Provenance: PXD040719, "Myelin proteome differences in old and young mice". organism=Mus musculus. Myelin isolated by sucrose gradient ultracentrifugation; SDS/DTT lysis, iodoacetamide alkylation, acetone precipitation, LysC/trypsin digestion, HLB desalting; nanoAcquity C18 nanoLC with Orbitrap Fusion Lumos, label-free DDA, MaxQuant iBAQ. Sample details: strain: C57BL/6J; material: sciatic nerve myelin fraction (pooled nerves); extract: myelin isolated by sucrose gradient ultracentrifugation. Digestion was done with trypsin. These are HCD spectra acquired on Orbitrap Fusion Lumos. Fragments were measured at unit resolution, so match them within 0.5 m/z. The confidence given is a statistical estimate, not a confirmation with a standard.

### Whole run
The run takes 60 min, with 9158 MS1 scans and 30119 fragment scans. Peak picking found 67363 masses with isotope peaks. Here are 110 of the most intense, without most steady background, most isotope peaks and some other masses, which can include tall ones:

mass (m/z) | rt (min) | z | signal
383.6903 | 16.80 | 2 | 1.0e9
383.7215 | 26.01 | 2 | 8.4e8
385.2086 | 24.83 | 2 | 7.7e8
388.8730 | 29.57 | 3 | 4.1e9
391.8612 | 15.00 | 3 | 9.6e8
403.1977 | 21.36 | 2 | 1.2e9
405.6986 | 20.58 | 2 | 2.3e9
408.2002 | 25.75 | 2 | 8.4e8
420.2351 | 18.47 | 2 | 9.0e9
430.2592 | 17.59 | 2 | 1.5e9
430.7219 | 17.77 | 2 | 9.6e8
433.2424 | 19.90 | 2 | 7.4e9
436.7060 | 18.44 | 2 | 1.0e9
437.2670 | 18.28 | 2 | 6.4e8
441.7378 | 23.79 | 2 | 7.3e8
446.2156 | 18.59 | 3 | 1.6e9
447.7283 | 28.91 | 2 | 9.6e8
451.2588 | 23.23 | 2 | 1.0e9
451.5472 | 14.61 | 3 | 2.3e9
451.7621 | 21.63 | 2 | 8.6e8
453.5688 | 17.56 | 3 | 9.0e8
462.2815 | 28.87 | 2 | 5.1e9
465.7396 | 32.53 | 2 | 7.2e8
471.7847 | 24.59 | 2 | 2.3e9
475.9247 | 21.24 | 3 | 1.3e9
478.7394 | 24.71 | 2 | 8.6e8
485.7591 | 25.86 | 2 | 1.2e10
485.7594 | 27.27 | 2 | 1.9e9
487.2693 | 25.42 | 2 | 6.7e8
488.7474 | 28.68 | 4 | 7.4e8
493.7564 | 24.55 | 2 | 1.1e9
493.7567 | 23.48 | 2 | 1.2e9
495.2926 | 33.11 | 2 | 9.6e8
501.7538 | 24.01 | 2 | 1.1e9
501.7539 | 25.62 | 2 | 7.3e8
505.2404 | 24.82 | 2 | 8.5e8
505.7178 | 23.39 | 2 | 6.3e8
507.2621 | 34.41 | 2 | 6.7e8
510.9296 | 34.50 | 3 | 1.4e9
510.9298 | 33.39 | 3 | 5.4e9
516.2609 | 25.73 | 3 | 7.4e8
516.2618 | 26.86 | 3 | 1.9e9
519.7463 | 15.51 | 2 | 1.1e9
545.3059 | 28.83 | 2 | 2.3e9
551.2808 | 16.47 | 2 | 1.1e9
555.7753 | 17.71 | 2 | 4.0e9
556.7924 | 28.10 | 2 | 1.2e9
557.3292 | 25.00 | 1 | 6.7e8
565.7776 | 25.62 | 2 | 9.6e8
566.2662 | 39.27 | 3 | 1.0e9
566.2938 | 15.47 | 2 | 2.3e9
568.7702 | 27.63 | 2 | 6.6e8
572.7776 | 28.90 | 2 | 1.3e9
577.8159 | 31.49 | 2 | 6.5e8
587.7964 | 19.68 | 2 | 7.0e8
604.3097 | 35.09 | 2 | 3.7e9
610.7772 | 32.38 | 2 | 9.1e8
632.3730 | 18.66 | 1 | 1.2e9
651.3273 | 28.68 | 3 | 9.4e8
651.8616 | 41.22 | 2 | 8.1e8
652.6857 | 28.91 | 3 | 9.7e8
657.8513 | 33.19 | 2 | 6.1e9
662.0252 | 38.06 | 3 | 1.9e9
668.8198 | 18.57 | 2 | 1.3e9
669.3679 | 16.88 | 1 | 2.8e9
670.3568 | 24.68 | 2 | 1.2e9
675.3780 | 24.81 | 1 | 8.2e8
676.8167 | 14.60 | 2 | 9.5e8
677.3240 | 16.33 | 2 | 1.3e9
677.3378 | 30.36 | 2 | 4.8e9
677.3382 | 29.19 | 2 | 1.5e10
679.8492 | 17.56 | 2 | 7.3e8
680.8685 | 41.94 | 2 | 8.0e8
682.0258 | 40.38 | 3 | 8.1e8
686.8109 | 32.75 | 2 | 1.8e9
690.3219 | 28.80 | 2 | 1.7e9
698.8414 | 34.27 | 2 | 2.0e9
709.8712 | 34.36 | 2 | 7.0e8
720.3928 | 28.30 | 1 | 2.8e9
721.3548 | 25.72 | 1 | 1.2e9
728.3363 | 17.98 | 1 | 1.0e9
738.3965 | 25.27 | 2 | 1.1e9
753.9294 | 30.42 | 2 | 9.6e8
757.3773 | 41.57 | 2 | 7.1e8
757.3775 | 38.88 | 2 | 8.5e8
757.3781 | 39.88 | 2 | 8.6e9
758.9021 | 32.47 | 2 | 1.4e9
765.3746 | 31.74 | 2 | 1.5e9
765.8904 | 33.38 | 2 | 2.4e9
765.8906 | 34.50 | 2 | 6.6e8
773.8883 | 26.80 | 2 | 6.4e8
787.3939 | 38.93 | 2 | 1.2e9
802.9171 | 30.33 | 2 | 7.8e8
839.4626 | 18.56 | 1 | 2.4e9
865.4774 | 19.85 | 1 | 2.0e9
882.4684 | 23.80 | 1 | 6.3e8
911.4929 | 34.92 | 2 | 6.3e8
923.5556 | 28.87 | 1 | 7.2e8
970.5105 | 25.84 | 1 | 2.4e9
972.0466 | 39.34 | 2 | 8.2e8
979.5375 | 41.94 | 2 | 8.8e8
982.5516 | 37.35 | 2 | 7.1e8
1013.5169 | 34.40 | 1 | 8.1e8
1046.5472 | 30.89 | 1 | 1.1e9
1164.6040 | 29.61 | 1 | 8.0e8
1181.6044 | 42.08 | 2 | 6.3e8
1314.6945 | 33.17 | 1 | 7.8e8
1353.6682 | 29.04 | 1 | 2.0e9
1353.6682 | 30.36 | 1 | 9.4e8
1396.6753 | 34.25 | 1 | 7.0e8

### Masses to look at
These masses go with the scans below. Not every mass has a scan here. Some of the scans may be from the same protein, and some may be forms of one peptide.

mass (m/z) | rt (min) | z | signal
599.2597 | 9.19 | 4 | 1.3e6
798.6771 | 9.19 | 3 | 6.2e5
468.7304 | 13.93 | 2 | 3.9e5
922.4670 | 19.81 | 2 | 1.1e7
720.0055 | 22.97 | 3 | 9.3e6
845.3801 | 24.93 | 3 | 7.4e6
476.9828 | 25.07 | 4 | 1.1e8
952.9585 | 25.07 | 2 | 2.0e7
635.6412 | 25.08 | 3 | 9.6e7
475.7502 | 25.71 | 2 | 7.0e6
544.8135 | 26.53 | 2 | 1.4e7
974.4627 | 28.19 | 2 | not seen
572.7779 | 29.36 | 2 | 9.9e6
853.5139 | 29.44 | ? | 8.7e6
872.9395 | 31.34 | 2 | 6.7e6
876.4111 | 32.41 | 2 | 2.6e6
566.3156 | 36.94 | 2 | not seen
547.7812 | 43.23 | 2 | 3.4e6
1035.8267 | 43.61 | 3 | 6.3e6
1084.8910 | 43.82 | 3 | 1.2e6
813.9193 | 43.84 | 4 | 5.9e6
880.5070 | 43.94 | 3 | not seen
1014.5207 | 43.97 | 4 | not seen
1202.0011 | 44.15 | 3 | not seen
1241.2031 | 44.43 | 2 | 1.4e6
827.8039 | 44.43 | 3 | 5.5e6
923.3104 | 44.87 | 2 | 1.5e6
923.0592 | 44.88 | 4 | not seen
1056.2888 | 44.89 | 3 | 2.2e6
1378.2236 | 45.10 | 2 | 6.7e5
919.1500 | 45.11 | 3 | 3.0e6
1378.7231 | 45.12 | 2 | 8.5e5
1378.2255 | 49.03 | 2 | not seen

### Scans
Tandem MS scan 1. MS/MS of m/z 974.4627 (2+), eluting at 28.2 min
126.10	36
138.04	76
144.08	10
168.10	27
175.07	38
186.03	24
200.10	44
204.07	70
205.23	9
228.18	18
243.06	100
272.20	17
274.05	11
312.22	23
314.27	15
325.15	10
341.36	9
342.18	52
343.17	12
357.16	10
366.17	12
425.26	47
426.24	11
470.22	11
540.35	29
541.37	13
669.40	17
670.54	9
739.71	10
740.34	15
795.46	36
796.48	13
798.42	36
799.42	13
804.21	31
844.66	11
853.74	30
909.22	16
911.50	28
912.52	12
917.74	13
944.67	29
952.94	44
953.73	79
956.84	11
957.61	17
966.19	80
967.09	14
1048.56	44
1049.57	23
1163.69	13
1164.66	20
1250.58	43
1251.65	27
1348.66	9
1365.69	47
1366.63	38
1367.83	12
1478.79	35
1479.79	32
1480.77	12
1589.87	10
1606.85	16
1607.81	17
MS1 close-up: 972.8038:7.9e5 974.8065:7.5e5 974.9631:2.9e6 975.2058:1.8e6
Rank 1: (+43.01)-AQVQLDSDHLEEDIHR
Confidence: favoured, 80%
Close rivals: n/a
From: Neurofilament medium polypeptide (Nefm, P08553), if the peptide is right
Identified fragments: 175.07 -> y1, 243.06 -> b2, 312.22 -> y2, 314.27 -> a3, 325.15 -> b3-NH3, 342.18 -> b3, 425.26 -> y3, 426.24 -> y3 M+1, 470.22 -> b4, 540.35 -> y4, 541.37 -> y4 M+1, 669.40 -> y5, 670.54 -> y5 M+1, 740.34 -> y12(2+), 798.42 -> y6, 799.42 -> y6 M+1, 804.21 -> y13(2+), 844.66 -> y14-H2O(2+), 853.74 -> y14(2+), 911.50 -> y7, 912.52 -> y7 M+1, 917.74 -> y15(2+), 1048.56 -> y8, 1049.57 -> y8 M+1, 1163.69 -> y9, 1250.58 -> y10, 1251.65 -> y10 M+1, 1348.66 -> y11-NH3, 1365.69 -> y11, 1366.63 -> y11 M+1, 1478.79 -> y12, 1479.79 -> y12 M+1, 1606.85 -> y13, 1607.81 -> y13 M+1

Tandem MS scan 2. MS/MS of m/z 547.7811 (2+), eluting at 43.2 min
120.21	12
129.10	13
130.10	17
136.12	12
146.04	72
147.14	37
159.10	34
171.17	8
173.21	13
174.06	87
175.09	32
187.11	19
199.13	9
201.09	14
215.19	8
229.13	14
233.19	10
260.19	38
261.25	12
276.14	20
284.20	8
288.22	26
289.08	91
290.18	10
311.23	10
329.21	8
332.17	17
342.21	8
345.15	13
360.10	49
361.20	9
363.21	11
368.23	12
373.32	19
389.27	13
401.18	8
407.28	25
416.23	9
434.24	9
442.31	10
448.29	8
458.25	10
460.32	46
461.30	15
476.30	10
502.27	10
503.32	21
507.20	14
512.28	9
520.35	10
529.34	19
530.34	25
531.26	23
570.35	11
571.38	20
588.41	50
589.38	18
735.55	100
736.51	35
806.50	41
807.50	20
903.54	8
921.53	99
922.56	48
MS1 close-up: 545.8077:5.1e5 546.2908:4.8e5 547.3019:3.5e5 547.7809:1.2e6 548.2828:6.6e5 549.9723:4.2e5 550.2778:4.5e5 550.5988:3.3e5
Rank 1: (+42.01)-MDAFQSILK
Confidence: secure, 99%
Close rivals: n/a
From: Calcium homeostasis modulator protein 5 (Calhm5, Q8R100)
Identified fragments: 120.21 -> imm. F, 129.10 -> y1-H2O, 130.10 -> y1-NH3, 146.04 -> a1, 147.14 -> y1, 174.06 -> b1, 260.19 -> y2, 289.08 -> b2, 332.17 -> a3, 342.21 -> b3-H2O, 360.10 -> b3, 361.20 -> b3 M+1, 368.23 -> y6(2+), 373.32 -> y3, 442.31 -> y4-H2O, 460.32 -> y4, 507.20 -> b4, 570.35 -> y5-H2O, 571.38 -> y5-NH3, 588.41 -> y5, 589.38 -> y5 M+1, 735.55 -> y6, 736.51 -> y6 M+1, 806.50 -> y7, 807.50 -> y7 M+1, 903.54 -> y8-H2O, 921.53 -> y8, 922.56 -> y8 M+1

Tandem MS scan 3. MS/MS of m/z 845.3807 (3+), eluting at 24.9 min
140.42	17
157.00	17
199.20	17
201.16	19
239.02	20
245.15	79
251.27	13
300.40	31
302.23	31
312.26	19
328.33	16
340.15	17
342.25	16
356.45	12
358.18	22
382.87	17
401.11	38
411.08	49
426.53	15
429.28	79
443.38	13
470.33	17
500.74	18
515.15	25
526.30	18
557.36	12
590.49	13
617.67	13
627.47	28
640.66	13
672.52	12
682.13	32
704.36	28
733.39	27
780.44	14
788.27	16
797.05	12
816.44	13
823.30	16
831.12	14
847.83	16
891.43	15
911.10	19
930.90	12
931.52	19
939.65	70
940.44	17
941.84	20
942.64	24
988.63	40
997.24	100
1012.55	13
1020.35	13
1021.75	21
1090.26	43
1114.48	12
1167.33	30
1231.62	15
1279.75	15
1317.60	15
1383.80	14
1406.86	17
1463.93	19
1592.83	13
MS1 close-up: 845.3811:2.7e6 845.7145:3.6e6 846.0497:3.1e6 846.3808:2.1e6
Rank 1: EDIAIN(+0.98)GEVEGKEEEEQETQEK
Confidence: probable, 95%
Close rivals: n/a
From: Neurofilament medium polypeptide (Nefm, P08553)
Identified fragments: 245.15 -> b2, 340.15 -> b3-H2O, 358.18 -> b3, 429.28 -> b4, 797.05 -> y13(2+), 891.43 -> y7, 911.10 -> y15(2+), 939.65 -> y16(2+), 942.64 -> b9 or b17-NH3(2+), 997.24 -> y17(2+), 1592.83 -> y13

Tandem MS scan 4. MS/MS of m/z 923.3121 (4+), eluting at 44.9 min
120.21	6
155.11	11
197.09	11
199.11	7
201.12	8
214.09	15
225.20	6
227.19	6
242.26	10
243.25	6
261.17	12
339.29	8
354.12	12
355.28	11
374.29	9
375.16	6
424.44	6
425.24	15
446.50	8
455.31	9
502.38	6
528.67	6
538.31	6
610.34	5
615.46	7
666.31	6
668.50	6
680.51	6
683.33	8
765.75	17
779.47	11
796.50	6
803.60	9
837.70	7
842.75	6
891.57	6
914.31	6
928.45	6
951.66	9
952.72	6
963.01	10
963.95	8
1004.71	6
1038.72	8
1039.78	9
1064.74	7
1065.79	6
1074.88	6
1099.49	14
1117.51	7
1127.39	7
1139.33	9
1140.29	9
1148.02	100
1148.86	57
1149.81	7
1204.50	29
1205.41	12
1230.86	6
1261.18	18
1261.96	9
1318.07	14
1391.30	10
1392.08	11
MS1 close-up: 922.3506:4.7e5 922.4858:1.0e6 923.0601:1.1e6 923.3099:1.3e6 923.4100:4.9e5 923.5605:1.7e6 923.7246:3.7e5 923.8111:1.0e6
Rank 1: QIEALQLLFLILPPANRN(+0.98)LLKLLLDLLYQTAK
Confidence: outside chance, 35%
Close rivals: QIEALQLLFLILPPAN(+0.98)RNLLKLLLDLLYQTAK (outside chance, 30%); QIEALQLLFLILPPANRNLLKLLLDLLYQTAK with an M+1 precursor (outside chance, 25%)
From: Rho GTPase-activating protein 19 (Arhgap19, Q8BRH3)
Identified fragments, taking the likeliest candidate: 120.21 -> imm. F, 201.12 -> y2-NH3, 214.09 -> a2, 225.20 -> b2-NH3, 242.26 -> b2, 354.12 -> b3-NH3, 425.24 -> b4-NH3, 455.31 -> b8(2+), 538.31 -> b5-NH3, 610.34 -> y5, 666.31 -> b6-NH3, 683.33 -> b6, 779.47 -> b7-NH3, 796.50 -> b7, 803.60 -> y21(3+), 891.57 -> b8-H2O, 951.66 -> y8, 952.72 -> y8 M+1, 1038.72 -> b9-H2O, 1064.74 -> y9, 1065.79 -> y9 M+1, 1099.49 -> y19(2+), 1139.33 -> y20-H2O(2+), 1148.02 -> y20(2+), 1204.50 -> y21(2+), 1261.18 -> y22(2+), 1318.07 -> y23(2+), 1391.30 -> y24(2+)

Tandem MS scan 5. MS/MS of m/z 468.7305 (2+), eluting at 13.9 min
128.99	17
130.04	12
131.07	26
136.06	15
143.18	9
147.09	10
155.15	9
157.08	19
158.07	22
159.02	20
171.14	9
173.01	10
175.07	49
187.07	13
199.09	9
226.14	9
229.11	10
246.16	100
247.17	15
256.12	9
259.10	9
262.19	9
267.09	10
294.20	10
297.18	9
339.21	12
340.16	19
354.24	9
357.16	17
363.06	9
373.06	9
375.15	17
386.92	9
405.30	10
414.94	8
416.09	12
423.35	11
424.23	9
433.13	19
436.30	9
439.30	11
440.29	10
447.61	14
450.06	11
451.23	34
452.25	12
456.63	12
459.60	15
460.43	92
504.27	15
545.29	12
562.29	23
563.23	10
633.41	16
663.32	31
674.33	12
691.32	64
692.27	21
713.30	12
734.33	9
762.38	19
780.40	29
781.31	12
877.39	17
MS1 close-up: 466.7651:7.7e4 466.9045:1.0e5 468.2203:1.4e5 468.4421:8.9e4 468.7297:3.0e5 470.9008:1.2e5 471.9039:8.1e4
Rank 1: RFEEEAR
Confidence: secure, 99%
Close rivals: n/a
From: Neurofilament medium polypeptide (Nefm, P08553)
Identified fragments: 157.08 -> y1-H2O, 158.07 -> y1-NH3, 175.07 -> y1, 229.11 -> y2-NH3, 246.16 -> y2, 375.15 -> y3, 405.30 -> a3, 433.13 -> b3, 504.27 -> y4, 545.29 -> b4-NH3, 562.29 -> b4, 563.23 -> b4 M+1, 633.41 -> y5, 663.32 -> a5, 674.33 -> b5-NH3, 691.32 -> b5, 692.27 -> b5 M+1, 762.38 -> b6, 780.40 -> y6, 781.31 -> y6 M+1

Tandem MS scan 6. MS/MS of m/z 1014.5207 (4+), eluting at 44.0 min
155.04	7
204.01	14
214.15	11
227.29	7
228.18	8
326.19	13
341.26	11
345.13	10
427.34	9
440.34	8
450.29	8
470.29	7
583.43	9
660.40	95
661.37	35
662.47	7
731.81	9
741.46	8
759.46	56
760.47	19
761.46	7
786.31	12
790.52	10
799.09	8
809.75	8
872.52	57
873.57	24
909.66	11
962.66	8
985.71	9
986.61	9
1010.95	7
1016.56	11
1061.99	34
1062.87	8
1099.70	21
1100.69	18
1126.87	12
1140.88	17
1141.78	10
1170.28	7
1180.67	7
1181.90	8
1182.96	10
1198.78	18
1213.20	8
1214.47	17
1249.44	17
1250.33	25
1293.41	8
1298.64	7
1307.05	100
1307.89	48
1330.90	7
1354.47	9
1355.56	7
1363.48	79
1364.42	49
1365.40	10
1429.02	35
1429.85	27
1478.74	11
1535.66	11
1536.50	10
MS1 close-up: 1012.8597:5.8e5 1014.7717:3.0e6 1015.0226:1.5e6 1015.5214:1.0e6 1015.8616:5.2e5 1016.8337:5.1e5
Rank 1: STQQELVQHEESTVFSQAIHFANLMVNLLVPLDTSK with an M+1 precursor
Confidence: uncertain, 60%
Close rivals: STQQELVQHEESTVFSQAIHFAN(+0.98)LMVNLLVPLDTSK (outside chance, 10%); STQQELVQHEESTVFSQ(+0.98)AIHFANLMVNLLVPLDTSK (outside chance, 5%); STQQELVQ(+0.98)HEESTVFSQAIHFANLMVNLLVPLDTSK (outside chance, 5%)
From: Myotubularin-related protein 13 (Sbf2, E9PXF8)
Identified fragments, taking the likeliest candidate: 450.29 -> y4, 660.40 -> y6, 661.37 -> y6 M+1, 741.46 -> y7-H2O, 759.46 -> y7, 760.47 -> y7 M+1, 786.31 -> b7, 799.09 -> b14(2+), 809.75 -> b21(3+), 872.52 -> y8, 873.57 -> y8 M+1, 985.71 -> y9, 1061.99 -> b28(3+), 1099.70 -> y10, 1100.69 -> y10 M+1, 1140.88 -> b20(2+), 1198.78 -> y11, 1214.47 -> b21(2+), 1249.44 -> b22(2+), 1307.05 -> b23(2+), 1363.48 -> b24(2+), 1429.02 -> b25(2+), 1535.66 -> b27(2+)

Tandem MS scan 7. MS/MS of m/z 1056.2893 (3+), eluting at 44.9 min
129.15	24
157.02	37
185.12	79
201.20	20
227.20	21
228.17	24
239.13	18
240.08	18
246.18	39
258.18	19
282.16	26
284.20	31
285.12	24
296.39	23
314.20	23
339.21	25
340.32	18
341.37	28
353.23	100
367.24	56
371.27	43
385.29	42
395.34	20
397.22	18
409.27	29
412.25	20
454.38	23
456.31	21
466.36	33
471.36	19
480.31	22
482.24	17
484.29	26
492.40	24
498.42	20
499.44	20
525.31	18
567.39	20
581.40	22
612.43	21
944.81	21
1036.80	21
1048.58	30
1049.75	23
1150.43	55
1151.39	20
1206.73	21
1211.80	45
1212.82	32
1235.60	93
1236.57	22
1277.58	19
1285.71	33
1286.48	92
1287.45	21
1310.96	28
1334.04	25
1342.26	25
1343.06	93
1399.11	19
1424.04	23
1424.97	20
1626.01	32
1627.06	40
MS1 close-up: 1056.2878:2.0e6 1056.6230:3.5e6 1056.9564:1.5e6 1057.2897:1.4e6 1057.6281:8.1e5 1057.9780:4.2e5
Rank 1: LAVSILTGINLLAYVSDLVYSTRLVFVKV
Confidence: secure, 99%
Close rivals: n/a
From: Myeloid-associated differentiation marker (Myadm, O35682)
Identified fragments: 157.02 -> a2, 185.12 -> b2, 228.17 -> y2-H2O, 246.18 -> y2, 284.20 -> b3, 296.39 -> y5(2+), 353.23 -> b4-H2O or y6(2+), 371.27 -> b4, 456.31 -> a5, 466.36 -> b5-H2O, 484.29 -> b5, 492.40 -> y4, 525.31 -> y9(2+), 944.81 -> y16(2+), 1036.80 -> y18(2+), 1048.58 -> y9, 1049.75 -> y9 M+1, 1150.43 -> y20(2+), 1206.73 -> y21(2+), 1211.80 -> y10, 1212.82 -> y10 M+1, 1235.60 -> y22(2+), 1285.71 -> y23(2+), 1342.26 -> y24(2+), 1399.11 -> y25(2+), 1626.01 -> y14, 1627.06 -> y14 M+1

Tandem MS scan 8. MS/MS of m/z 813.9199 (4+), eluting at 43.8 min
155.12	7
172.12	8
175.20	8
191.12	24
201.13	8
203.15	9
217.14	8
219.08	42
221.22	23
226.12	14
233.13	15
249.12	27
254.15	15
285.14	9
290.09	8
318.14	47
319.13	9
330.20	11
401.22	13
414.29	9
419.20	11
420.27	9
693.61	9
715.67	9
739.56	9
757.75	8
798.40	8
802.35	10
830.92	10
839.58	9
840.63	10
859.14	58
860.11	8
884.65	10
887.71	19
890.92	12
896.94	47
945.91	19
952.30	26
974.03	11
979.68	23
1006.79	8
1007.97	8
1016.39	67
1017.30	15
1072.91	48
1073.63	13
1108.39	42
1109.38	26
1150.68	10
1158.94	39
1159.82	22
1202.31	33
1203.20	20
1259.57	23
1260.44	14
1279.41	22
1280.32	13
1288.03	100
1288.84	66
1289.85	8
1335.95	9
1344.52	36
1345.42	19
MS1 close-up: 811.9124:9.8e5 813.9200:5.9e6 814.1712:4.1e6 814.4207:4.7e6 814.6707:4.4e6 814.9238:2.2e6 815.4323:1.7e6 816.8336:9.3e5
Rank 1: M(+15.99)AVTFIGNSTAIQELFKRISEQFTAMFR
Confidence: secure, 99%
Close rivals: n/a
From: Tubulin beta-5 chain (Tubb5, P99024)
Identified fragments: 175.20 -> y1, 191.12 -> a2, 201.13 -> b2-H2O, 219.08 -> b2, 290.09 -> a3, 318.14 -> b3, 401.22 -> b4-H2O, 419.20 -> b4, 693.61 -> y11(2+), 715.67 -> y17(3+), 830.92 -> y13(2+), 859.14 -> y22(3+), 887.71 -> y14(2+), 896.94 -> y23(3+), 952.30 -> y15(2+), 1016.39 -> y16(2+), 1072.91 -> y17(2+), 1108.39 -> y18(2+), 1158.94 -> y19(2+), 1202.31 -> y20(2+), 1259.57 -> y21(2+), 1288.03 -> y22(2+), 1344.52 -> y23(2+)

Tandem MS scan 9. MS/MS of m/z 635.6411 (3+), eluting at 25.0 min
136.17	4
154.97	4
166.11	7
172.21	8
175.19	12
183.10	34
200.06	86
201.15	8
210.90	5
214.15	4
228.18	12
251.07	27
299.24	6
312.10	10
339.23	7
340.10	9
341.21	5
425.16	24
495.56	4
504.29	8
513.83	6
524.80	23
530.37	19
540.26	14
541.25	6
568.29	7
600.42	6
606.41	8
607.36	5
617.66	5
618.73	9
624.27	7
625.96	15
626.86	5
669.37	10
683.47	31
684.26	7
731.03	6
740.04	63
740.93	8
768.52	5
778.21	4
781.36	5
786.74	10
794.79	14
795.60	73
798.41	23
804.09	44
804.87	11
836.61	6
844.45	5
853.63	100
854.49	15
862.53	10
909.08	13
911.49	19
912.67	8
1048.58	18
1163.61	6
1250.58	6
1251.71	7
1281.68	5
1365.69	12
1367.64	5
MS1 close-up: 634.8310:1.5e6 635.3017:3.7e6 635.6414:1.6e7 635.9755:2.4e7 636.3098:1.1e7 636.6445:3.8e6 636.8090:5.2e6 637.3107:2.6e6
Rank 1: AQVQLDSDHLEEDIHR
Confidence: secure, 99%
Close rivals: n/a
From: Neurofilament medium polypeptide (Nefm, P08553)
Identified fragments: 172.21 -> a2, 175.19 -> y1, 183.10 -> b2-NH3, 200.06 -> b2, 299.24 -> b3, 312.10 -> y2, 425.16 -> y3, 524.80 -> y8(2+), 540.26 -> y4 or b5, 618.73 -> b11(2+), 625.96 -> y10(2+), 669.37 -> y5, 683.47 -> y11(2+) or b12(2+), 731.03 -> y12-H2O(2+), 740.04 -> y12(2+), 781.36 -> y6-NH3, 798.41 -> y6, 804.09 -> y13(2+), 844.45 -> y14-H2O(2+), 853.63 -> y14(2+), 911.49 -> y7, 912.67 -> y7 M+1, 1048.58 -> y8, 1163.61 -> y9, 1250.58 -> y10, 1365.69 -> b12 or y11

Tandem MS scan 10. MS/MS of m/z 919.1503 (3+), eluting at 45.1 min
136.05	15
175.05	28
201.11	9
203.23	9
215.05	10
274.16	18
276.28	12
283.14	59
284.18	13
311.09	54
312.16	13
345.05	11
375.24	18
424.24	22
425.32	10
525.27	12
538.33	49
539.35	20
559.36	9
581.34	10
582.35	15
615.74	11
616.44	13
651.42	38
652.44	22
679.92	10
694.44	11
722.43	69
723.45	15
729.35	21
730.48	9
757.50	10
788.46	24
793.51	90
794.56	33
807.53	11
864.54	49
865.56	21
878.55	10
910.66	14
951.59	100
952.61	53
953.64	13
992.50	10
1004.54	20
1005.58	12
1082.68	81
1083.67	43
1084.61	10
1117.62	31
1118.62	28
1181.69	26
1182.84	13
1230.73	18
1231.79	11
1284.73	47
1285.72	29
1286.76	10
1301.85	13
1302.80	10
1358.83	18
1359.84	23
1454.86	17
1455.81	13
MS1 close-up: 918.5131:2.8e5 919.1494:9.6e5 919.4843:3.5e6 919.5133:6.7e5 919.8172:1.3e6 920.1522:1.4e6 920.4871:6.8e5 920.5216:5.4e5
Rank 1: FYITGFFQILAGLCVMSAAAIYTVR
Confidence: secure, 99%
Close rivals: n/a
From: Peripheral myelin protein 22 (Pmp22, P16646)
Identified fragments: 136.05 -> imm. Y, 175.05 -> y1, 274.16 -> y2, 283.14 -> a2, 311.09 -> b2, 375.24 -> y3, 424.24 -> b3, 525.27 -> b4, 538.33 -> y4, 539.35 -> y4 M+1, 582.35 -> b5, 651.42 -> y5, 679.92 -> b12(2+), 722.43 -> y6, 723.45 -> y6 M+1, 729.35 -> b6, 730.48 -> b6 M+1, 793.51 -> y7, 794.56 -> y7 M+1, 864.54 -> y8, 865.56 -> y8 M+1, 951.59 -> y9, 952.61 -> y9 M+1, 1004.54 -> b8, 1005.58 -> b8 M+1, 1082.68 -> y10, 1083.67 -> y10 M+1, 1117.62 -> b9, 1118.62 -> b9 M+1, 1181.69 -> y11, 1182.84 -> y11 M+1, 1230.73 -> b10, 1231.79 -> b10 M+1, 1284.73 -> y12, 1285.72 -> y12 M+1, 1301.85 -> b11, 1302.80 -> b11 M+1, 1358.83 -> b12, 1454.86 -> y14, 1455.81 -> y14 M+1

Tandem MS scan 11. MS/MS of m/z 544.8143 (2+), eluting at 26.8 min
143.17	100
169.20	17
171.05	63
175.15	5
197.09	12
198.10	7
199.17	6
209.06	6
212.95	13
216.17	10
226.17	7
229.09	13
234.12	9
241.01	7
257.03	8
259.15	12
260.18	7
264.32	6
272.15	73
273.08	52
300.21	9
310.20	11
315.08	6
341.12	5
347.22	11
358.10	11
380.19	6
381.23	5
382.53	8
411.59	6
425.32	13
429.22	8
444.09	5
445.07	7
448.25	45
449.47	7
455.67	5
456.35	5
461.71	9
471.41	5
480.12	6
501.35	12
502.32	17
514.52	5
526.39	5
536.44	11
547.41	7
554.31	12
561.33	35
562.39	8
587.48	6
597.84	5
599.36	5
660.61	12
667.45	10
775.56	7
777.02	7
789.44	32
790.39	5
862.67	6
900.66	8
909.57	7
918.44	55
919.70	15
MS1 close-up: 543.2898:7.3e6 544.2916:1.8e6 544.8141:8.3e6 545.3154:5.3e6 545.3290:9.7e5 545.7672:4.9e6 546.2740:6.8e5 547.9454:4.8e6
Rank 1: AVEEVITISK
Confidence: secure, 99%
Close rivals: n/a
From: Neurofilament medium polypeptide (Nefm, P08553)
Identified fragments: 143.17 -> a2, 171.05 -> b2, 216.17 -> y2-H2O, 234.12 -> y2, 272.15 -> a3, 300.21 -> b3, 347.22 -> y3, 429.22 -> b4, 448.25 -> y4, 561.33 -> y5, 562.39 -> y5 M+1, 789.44 -> y7, 790.39 -> y7 M+1, 918.44 -> y8

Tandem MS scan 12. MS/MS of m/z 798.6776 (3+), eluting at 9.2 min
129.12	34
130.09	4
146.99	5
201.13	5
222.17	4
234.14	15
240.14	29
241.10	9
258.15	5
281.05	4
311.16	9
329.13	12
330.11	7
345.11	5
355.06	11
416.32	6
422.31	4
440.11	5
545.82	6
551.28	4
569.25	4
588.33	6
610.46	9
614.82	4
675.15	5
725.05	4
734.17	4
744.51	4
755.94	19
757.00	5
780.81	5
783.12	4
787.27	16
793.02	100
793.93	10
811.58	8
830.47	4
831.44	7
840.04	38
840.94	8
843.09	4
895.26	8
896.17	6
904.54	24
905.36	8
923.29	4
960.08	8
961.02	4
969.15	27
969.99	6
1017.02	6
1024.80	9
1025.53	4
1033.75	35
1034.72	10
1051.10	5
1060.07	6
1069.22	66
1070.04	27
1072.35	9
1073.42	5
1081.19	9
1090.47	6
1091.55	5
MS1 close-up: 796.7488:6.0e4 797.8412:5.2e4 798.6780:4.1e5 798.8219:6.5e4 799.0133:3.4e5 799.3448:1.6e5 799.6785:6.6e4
Rank 1: EKAEEEGGSEEEGSDRSPQESK
Confidence: secure, 99%
Close rivals: n/a
From: Neurofilament medium polypeptide (Nefm, P08553)
Identified fragments: 129.12 -> y1-H2O, 146.99 -> y1, 234.14 -> y2, 240.14 -> b2-H2O, 258.15 -> b2, 311.16 -> b3-H2O, 329.13 -> b3, 345.11 -> y3-H2O, 545.82 -> y10(2+), 569.25 -> b5-H2O, 610.46 -> y11(2+), 725.05 -> b14(2+), 755.94 -> y21(3+), 783.12 -> y14(2+), 793.02 -> prec-H2O(3+), 811.58 -> y15(2+), 830.47 -> b8, 831.44 -> y7, 840.04 -> y16(2+), 904.54 -> y17(2+), 960.08 -> y18-H2O(2+), 969.15 -> y18(2+), 1024.80 -> y19-H2O(2+) or y19-NH3(2+), 1033.75 -> y19(2+), 1069.22 -> y20(2+), 1081.19 -> b20(2+), 1090.47 -> y10, 1091.55 -> y10 M+1

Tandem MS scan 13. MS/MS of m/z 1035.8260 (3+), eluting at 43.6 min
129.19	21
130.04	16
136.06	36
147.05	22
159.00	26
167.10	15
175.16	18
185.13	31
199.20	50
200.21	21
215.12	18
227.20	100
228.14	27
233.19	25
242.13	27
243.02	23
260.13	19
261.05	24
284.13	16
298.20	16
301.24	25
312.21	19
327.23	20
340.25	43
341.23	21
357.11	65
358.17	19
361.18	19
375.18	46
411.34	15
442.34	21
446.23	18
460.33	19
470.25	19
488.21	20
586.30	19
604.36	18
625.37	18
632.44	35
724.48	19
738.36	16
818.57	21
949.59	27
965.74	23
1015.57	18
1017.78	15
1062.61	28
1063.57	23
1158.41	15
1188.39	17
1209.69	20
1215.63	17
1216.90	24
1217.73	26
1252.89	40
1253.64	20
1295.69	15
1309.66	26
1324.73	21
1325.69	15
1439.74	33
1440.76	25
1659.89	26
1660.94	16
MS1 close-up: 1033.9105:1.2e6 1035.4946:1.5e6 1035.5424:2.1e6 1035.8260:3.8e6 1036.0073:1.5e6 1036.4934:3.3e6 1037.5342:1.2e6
Rank 1: EMNLIATDAEHVYQFDDFFTLQDTLK with an M+1 precursor
Confidence: probable, 90%
Close rivals: n/a
From: Collagen alpha-1(XXVIII) chain (Col28a1, Q2UY11)
Identified fragments: 129.19 -> y1-H2O, 136.06 -> imm. Y, 147.05 -> y1, 233.19 -> a2, 242.13 -> y2-H2O, 260.13 -> y2, 261.05 -> b2, 357.11 -> b3-H2O, 361.18 -> y3, 375.18 -> b3, 460.33 -> a4, 470.25 -> b4-H2O, 488.21 -> b4, 586.30 -> y5-H2O, 604.36 -> y5, 818.57 -> y7, 965.74 -> y8, 1209.69 -> y10-H2O, 1252.89 -> y21(2+), 1324.73 -> b12, 1325.69 -> b12 M+1

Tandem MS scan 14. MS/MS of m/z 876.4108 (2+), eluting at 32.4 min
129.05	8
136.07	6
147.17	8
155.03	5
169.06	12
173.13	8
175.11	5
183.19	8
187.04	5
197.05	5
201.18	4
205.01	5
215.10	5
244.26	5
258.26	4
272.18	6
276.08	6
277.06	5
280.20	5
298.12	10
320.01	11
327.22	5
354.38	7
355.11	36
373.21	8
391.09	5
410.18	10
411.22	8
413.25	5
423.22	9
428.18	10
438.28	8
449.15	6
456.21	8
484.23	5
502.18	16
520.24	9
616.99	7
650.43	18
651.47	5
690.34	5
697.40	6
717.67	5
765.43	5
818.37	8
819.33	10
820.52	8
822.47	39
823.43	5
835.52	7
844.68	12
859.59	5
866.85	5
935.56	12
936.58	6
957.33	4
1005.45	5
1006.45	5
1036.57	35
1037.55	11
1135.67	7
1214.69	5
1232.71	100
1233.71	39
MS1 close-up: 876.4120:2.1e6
Rank 1: EADGM(+15.99)PVTIGDGGLFEK
Confidence: secure, 99%
Close rivals: n/a
From: Ciliary neurotrophic factor (Cntf, P51642)
Identified fragments: 147.17 -> y1, 173.13 -> a2, 183.19 -> b2-H2O, 201.18 -> b2, 258.26 -> y2-H2O, 276.08 -> y2, 298.12 -> b3-H2O, 355.11 -> b4-H2O, 373.21 -> b4, 423.22 -> y3, 502.18 -> b5-H2O, 520.24 -> b5, 616.99 -> y12(2+), 650.43 -> y6, 651.47 -> y6 M+1, 765.43 -> y7, 822.47 -> y8, 823.43 -> y8 M+1, 935.56 -> y9, 936.58 -> y9 M+1, 1036.57 -> y10, 1037.55 -> y10 M+1, 1135.67 -> y11, 1214.69 -> y12-H2O, 1232.71 -> y12, 1233.71 -> y12 M+1

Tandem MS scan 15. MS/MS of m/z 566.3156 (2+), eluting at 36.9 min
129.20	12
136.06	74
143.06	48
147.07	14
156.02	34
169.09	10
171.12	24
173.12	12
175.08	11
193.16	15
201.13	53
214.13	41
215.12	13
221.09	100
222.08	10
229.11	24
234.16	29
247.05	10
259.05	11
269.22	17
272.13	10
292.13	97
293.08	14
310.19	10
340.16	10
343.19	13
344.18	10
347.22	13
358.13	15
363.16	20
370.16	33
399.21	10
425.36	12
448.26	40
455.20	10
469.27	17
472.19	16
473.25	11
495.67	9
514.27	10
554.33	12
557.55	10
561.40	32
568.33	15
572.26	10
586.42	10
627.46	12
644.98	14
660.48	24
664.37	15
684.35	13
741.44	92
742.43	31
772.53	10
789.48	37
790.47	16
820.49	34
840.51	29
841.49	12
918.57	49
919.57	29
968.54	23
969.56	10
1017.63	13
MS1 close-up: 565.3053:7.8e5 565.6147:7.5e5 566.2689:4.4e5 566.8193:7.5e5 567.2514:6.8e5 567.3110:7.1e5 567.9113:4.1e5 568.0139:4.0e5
Against scan 11, the neutral mass is about 43.00 Da heavier. Recurring here: that scan's y2, y3, y4, y5, y7 and y8. Moved by the same mass: scan 11's b2 to 214.13, b3 to 343.19, b4 to 472.19.
Rank 1: (+43.01)-AVEEVITISK
Confidence: favoured, 70%
Close rivals: n/a
From: Neurofilament medium polypeptide (Nefm, P08553), if the peptide is right
Identified fragments: 129.20 -> y1-H2O, 147.07 -> y1, 214.13 -> b2, 234.16 -> y2, 343.19 -> b3, 347.22 -> y3, 448.26 -> y4, 472.19 -> b4, 557.55 -> prec-H2O(2+), 561.40 -> y5, 660.48 -> y6, 684.35 -> b6, 789.48 -> y7, 790.47 -> y7 M+1, 918.57 -> y8, 919.57 -> y8 M+1, 1017.63 -> y9

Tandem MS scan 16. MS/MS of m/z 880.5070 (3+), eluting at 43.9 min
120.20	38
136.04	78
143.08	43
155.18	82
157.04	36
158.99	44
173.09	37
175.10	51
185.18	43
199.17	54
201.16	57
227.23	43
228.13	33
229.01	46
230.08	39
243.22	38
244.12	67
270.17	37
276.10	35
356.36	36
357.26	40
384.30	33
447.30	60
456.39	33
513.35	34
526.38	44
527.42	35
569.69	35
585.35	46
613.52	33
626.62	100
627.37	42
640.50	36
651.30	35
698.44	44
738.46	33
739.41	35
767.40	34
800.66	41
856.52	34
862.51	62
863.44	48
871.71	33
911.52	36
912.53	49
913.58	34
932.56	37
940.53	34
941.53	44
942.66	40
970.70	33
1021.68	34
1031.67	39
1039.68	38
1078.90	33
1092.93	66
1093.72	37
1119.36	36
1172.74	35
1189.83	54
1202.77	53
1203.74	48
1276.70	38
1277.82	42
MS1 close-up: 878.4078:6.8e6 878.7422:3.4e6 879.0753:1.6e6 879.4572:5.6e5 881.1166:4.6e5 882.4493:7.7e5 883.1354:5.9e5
Rank 1: RLAVSILTGINLLAYVSDLVYSTR with an M+2 precursor
Confidence: secure, 99%
Close rivals: n/a
From: Myeloid-associated differentiation marker (Myadm, O35682)
Identified fragments: 136.04 -> imm. Y, 175.10 -> y1, 270.17 -> b2, 276.10 -> y2, 456.39 -> b9(2+), 526.38 -> y4, 626.62 -> b12(2+), 640.50 -> b6, 738.46 -> y6, 911.52 -> b9, 940.53 -> y8, 1039.68 -> y9, 1202.77 -> y10, 1203.74 -> y10 M+1

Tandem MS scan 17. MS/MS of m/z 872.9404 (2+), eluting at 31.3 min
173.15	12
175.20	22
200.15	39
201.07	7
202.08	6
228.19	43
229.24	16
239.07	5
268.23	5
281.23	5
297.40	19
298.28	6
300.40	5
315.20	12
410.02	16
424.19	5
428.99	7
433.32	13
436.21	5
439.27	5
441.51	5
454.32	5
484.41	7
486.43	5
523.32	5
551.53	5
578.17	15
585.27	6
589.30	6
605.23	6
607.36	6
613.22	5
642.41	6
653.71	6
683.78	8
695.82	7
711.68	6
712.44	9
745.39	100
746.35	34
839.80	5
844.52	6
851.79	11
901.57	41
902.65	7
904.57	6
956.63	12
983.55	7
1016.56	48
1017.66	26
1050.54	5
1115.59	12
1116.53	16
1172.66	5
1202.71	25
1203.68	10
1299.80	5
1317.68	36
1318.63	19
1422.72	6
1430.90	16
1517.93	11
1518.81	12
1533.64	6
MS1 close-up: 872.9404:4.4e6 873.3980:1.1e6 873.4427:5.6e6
Rank 1: NISLDSVDGVPVASTDR
Confidence: secure, 99%
Close rivals: n/a
From: Ciliary neurotrophic factor (Cntf, P51642)
Identified fragments: 175.20 -> y1, 200.15 -> a2, 228.19 -> b2, 315.20 -> b3, 613.22 -> b6-NH3, 712.44 -> b7-NH3, 745.39 -> y7, 746.35 -> y7 M+1, 901.57 -> y9, 902.65 -> y9 M+1, 983.55 -> b10-NH3, 1016.56 -> y10, 1017.66 -> y10 M+1, 1115.59 -> y11, 1202.71 -> y12, 1203.68 -> y12 M+1, 1299.80 -> y13-H2O, 1317.68 -> y13, 1318.63 -> y13 M+1, 1430.90 -> y14, 1517.93 -> y15, 1518.81 -> y15 M+1

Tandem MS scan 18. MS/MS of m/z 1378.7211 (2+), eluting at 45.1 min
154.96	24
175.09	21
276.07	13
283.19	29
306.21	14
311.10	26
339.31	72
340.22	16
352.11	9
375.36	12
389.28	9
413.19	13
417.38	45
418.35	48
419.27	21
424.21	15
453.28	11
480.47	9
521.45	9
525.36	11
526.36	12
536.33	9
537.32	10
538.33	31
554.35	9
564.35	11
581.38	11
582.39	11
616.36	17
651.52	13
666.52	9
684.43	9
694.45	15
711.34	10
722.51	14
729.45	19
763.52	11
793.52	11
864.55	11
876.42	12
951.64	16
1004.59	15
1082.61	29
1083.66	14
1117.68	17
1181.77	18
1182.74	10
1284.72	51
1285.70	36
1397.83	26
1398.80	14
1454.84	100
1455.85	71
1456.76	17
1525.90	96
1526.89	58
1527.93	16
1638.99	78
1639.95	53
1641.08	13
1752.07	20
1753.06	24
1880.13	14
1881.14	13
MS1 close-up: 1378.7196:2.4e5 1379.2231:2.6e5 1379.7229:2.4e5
Rank 1: FYITGFFQILAGLCVMSAAAIYTVR with an M+1 precursor
Confidence: secure, 99%
Close rivals: n/a
From: Peripheral myelin protein 22 (Pmp22, P16646)
Identified fragments: 175.09 -> y1, 283.19 -> a2, 311.10 -> b2, 375.36 -> y3, 424.21 -> b3, 521.45 -> y4-NH3, 525.36 -> b4, 538.33 -> y4, 554.35 -> a5, 564.35 -> b5-H2O, 582.39 -> b5, 651.52 -> y5, 711.34 -> b6-H2O, 722.51 -> y6, 729.45 -> b6, 763.52 -> y15(2+), 793.52 -> y7, 864.55 -> y8, 876.42 -> b7, 951.64 -> y9, 1004.59 -> b8, 1082.61 -> y10, 1083.66 -> y10 M+1, 1117.68 -> b9, 1181.77 -> y11, 1182.74 -> y11 M+1, 1284.72 -> y12, 1285.70 -> y12 M+1, 1397.83 -> y13, 1398.80 -> y13 M+1, 1454.84 -> y14, 1455.85 -> y14 M+1, 1525.90 -> y15, 1526.89 -> y15 M+1, 1638.99 -> y16, 1639.95 -> y16 M+1, 1752.07 -> y17, 1753.06 -> y17 M+1, 1880.13 -> y18, 1881.14 -> y18 M+1

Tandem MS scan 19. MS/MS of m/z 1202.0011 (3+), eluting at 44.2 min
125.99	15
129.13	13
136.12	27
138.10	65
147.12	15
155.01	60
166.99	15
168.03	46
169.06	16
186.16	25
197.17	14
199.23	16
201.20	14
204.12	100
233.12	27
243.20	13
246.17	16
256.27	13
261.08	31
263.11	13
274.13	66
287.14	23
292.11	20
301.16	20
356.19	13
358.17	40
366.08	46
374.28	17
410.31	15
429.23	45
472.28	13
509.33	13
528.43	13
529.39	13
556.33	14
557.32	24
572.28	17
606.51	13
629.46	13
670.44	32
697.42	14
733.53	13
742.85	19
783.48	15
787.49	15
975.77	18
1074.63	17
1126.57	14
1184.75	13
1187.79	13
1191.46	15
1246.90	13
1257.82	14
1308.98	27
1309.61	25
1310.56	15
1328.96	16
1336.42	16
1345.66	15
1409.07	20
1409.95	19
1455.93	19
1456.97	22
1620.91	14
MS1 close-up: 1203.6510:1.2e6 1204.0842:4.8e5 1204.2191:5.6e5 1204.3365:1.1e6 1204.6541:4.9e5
Rank 1: unknown

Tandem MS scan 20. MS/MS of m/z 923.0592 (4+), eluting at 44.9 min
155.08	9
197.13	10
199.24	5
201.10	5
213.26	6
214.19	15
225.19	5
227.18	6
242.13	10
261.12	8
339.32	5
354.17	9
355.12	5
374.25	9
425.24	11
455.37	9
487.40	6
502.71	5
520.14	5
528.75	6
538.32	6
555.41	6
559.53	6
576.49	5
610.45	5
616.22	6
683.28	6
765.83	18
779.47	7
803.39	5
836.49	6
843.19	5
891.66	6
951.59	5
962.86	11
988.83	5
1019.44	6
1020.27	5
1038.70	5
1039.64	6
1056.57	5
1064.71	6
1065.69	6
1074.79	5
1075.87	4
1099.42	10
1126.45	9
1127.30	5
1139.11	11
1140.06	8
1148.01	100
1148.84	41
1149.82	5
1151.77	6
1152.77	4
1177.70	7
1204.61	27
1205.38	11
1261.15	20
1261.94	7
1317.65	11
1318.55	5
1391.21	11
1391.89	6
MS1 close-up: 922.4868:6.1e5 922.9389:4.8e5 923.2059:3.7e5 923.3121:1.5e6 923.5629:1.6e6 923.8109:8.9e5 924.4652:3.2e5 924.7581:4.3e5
Rank 1: QIEALQLLFLILPPANRNLLKLLLDLLYQTAK
Confidence: probable, 90%
Close rivals: n/a
From: Rho GTPase-activating protein 19 (Arhgap19, Q8BRH3)
Identified fragments: 201.10 -> y2-NH3, 214.19 -> a2, 225.19 -> b2-NH3, 242.13 -> b2, 354.17 -> b3-NH3, 425.24 -> b4-NH3, 455.37 -> b8(2+), 538.32 -> b5-NH3, 555.41 -> b5, 610.45 -> y5, 683.28 -> b6, 765.83 -> y20(3+), 779.47 -> b7-NH3, 836.49 -> y7, 951.59 -> y8, 1056.57 -> b9, 1064.71 -> y9, 1099.42 -> y19(2+), 1139.11 -> y20-H2O(2+) or y20-NH3(2+), 1148.01 -> y20(2+), 1151.77 -> b10-H2O, 1152.77 -> b10-H2O M+1, 1177.70 -> y10, 1204.61 -> y21(2+), 1261.15 -> y22(2+), 1317.65 -> y23(2+), 1391.21 -> y24(2+)

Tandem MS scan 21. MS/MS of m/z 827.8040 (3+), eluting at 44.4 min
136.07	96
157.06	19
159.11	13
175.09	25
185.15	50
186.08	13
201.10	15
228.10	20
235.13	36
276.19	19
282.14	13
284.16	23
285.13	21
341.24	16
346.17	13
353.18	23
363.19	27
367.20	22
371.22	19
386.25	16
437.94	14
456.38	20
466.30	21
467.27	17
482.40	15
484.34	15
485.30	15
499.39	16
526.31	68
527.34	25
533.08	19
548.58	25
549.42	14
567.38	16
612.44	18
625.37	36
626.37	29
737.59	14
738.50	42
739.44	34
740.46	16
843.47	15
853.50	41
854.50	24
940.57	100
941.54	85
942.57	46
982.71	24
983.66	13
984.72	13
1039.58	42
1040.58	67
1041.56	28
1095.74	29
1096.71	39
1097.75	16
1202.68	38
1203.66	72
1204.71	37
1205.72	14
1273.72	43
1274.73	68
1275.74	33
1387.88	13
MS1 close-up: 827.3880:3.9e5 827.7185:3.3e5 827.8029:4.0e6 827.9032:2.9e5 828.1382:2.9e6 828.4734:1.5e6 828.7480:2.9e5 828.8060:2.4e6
Compared with scan 7, the neutral mass is about 685.46 Da lighter. Shared peaks include scan 7's b2, b3, b4 and b5. Shifted by that mass: that scan's y9 to 363.19 (y3 here), y10 to 526.31 (y4 here), y14 to 940.57 (y8 here).
Rank 1: LAVSILTGINLLAYVSDLVYSTR
Confidence: secure, 99%
Close rivals: n/a
From: Myeloid-associated differentiation marker (Myadm, O35682)
Identified fragments: 136.07 -> imm. Y, 175.09 -> y1, 185.15 -> b2, 276.19 -> y2, 284.16 -> b3, 346.17 -> y3-NH3, 353.18 -> b4-H2O, 363.19 -> y3, 371.22 -> b4, 456.38 -> a5, 466.30 -> b5-H2O, 484.34 -> b5, 526.31 -> y4, 527.34 -> y4 M+1, 548.58 -> b11(2+), 625.37 -> y5, 737.59 -> b8-H2O, 738.50 -> y6, 853.50 -> y7, 854.50 -> y7 M+1, 940.57 -> y8, 982.71 -> b10, 983.66 -> b10 M+1, 1039.58 -> y9, 1095.74 -> b11, 1202.68 -> y10, 1273.72 -> y11

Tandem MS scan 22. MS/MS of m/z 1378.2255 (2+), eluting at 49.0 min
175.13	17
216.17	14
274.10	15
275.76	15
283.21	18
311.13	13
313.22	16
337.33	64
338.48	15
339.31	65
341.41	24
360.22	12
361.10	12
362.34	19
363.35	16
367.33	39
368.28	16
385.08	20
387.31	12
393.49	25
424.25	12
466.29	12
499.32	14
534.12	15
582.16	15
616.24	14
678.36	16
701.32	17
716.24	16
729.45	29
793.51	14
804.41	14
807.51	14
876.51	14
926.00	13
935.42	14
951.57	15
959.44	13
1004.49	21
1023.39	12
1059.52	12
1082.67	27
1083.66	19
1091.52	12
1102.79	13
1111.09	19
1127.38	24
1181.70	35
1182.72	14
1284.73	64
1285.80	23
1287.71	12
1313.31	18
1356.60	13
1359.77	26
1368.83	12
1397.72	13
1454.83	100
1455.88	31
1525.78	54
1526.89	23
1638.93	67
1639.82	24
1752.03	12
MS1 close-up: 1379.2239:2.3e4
Same neutral mass as scan 10, at another charge, but 4 min later. Recurring here: scan 10's y1, y2, y7, y9, y10, y11, y12 and y14.
Rank 1: FYITGFFQILAGLCVMSAAAIYTVR
Confidence: secure, 99%
Close rivals: n/a
From: Peripheral myelin protein 22 (Pmp22, P16646)
Identified fragments: 175.13 -> y1, 274.10 -> y2, 283.21 -> a2, 311.13 -> b2, 424.25 -> b3, 729.45 -> b6, 793.51 -> y7, 876.51 -> b7, 951.57 -> y9, 1004.49 -> b8, 1082.67 -> y10, 1083.66 -> y10 M+1, 1181.70 -> y11, 1182.72 -> y11 M+1, 1284.73 -> y12, 1285.80 -> y12 M+1, 1397.72 -> y13, 1454.83 -> y14, 1455.88 -> y14 M+1, 1525.78 -> y15, 1526.89 -> y15 M+1, 1638.93 -> y16, 1639.82 -> y16 M+1, 1752.03 -> y17

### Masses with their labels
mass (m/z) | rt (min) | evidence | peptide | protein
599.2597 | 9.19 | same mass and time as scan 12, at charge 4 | EKAEEEGGSEEEGSDRSPQESK | Nefm
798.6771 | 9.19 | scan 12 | EKAEEEGGSEEEGSDRSPQESK | Nefm
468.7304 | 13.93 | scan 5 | RFEEEAR | Nefm
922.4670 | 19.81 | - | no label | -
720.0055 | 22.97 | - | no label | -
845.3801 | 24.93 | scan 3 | EDIAIN(+0.98)GEVEGKEEEEQETQEK | Nefm
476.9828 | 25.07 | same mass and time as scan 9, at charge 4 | AQVQLDSDHLEEDIHR | Nefm
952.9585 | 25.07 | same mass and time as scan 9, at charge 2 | AQVQLDSDHLEEDIHR | Nefm
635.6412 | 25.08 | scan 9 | AQVQLDSDHLEEDIHR | Nefm
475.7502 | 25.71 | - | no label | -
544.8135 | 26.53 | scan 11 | AVEEVITISK | Nefm
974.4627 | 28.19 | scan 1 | (+43.01)-AQVQLDSDHLEEDIHR (uncertain) | Nefm, if the peptide is right
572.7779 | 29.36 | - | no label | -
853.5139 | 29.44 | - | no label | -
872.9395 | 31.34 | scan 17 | NISLDSVDGVPVASTDR | Cntf
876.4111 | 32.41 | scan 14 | EADGM(+15.99)PVTIGDGGLFEK | Cntf
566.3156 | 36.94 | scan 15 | (+43.01)-AVEEVITISK (uncertain) | Nefm, if the peptide is right
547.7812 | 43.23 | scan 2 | (+42.01)-MDAFQSILK | Calhm5
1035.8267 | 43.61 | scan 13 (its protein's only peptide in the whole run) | EMNLIATDAEHVYQFDDFFTLQDTLK with an M+1 precursor | Col28a1 (rests on one peptide)
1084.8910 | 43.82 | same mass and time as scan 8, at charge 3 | M(+15.99)AVTFIGNSTAIQELFKRISEQFTAMFR | Tubb5
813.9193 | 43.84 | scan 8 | M(+15.99)AVTFIGNSTAIQELFKRISEQFTAMFR | Tubb5
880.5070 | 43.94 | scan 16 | RLAVSILTGINLLAYVSDLVYSTR with an M+2 precursor | Myadm
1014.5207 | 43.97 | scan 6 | STQQELVQHEESTVFSQAIHFANLMVNLLVPLDTSK with an M+1 precursor (uncertain) | Sbf2
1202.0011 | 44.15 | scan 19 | no label | -
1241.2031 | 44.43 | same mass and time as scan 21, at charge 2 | LAVSILTGINLLAYVSDLVYSTR | Myadm
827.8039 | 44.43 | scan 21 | LAVSILTGINLLAYVSDLVYSTR | Myadm
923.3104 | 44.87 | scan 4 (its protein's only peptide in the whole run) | QIEALQLLFLILPPANRN(+0.98)LLKLLLDLLYQTAK (uncertain) | Arhgap19 (rests on one peptide)
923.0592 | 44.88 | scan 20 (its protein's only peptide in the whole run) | QIEALQLLFLILPPANRNLLKLLLDLLYQTAK | Arhgap19 (rests on one peptide)
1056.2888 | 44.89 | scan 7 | LAVSILTGINLLAYVSDLVYSTRLVFVKV | Myadm
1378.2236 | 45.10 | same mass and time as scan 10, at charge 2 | FYITGFFQILAGLCVMSAAAIYTVR | Pmp22
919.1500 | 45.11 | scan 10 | FYITGFFQILAGLCVMSAAAIYTVR | Pmp22
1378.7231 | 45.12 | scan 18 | FYITGFFQILAGLCVMSAAAIYTVR with an M+1 precursor | Pmp22
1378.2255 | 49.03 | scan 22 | FYITGFFQILAGLCVMSAAAIYTVR | Pmp22

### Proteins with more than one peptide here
- Scans 3, 5, 9, 11 and 12: 5 peptides of Neurofilament medium polypeptide (Nefm, P08553). These scans cover residues 167-182, 186-192, 675-684, 707-728 and 730-751 of its 848 residues. Scans 1 and 15 may belong here too.
- Scans 7, 16 and 21: 3 peptides of Myeloid-associated differentiation marker (Myadm, O35682). These scans cover residues 291-320 of its 320 residues.
- Scans 14 and 17: 2 peptides of Ciliary neurotrophic factor (Cntf, P51642). These scans cover residues 47-63 and 138-154 of its 198 residues.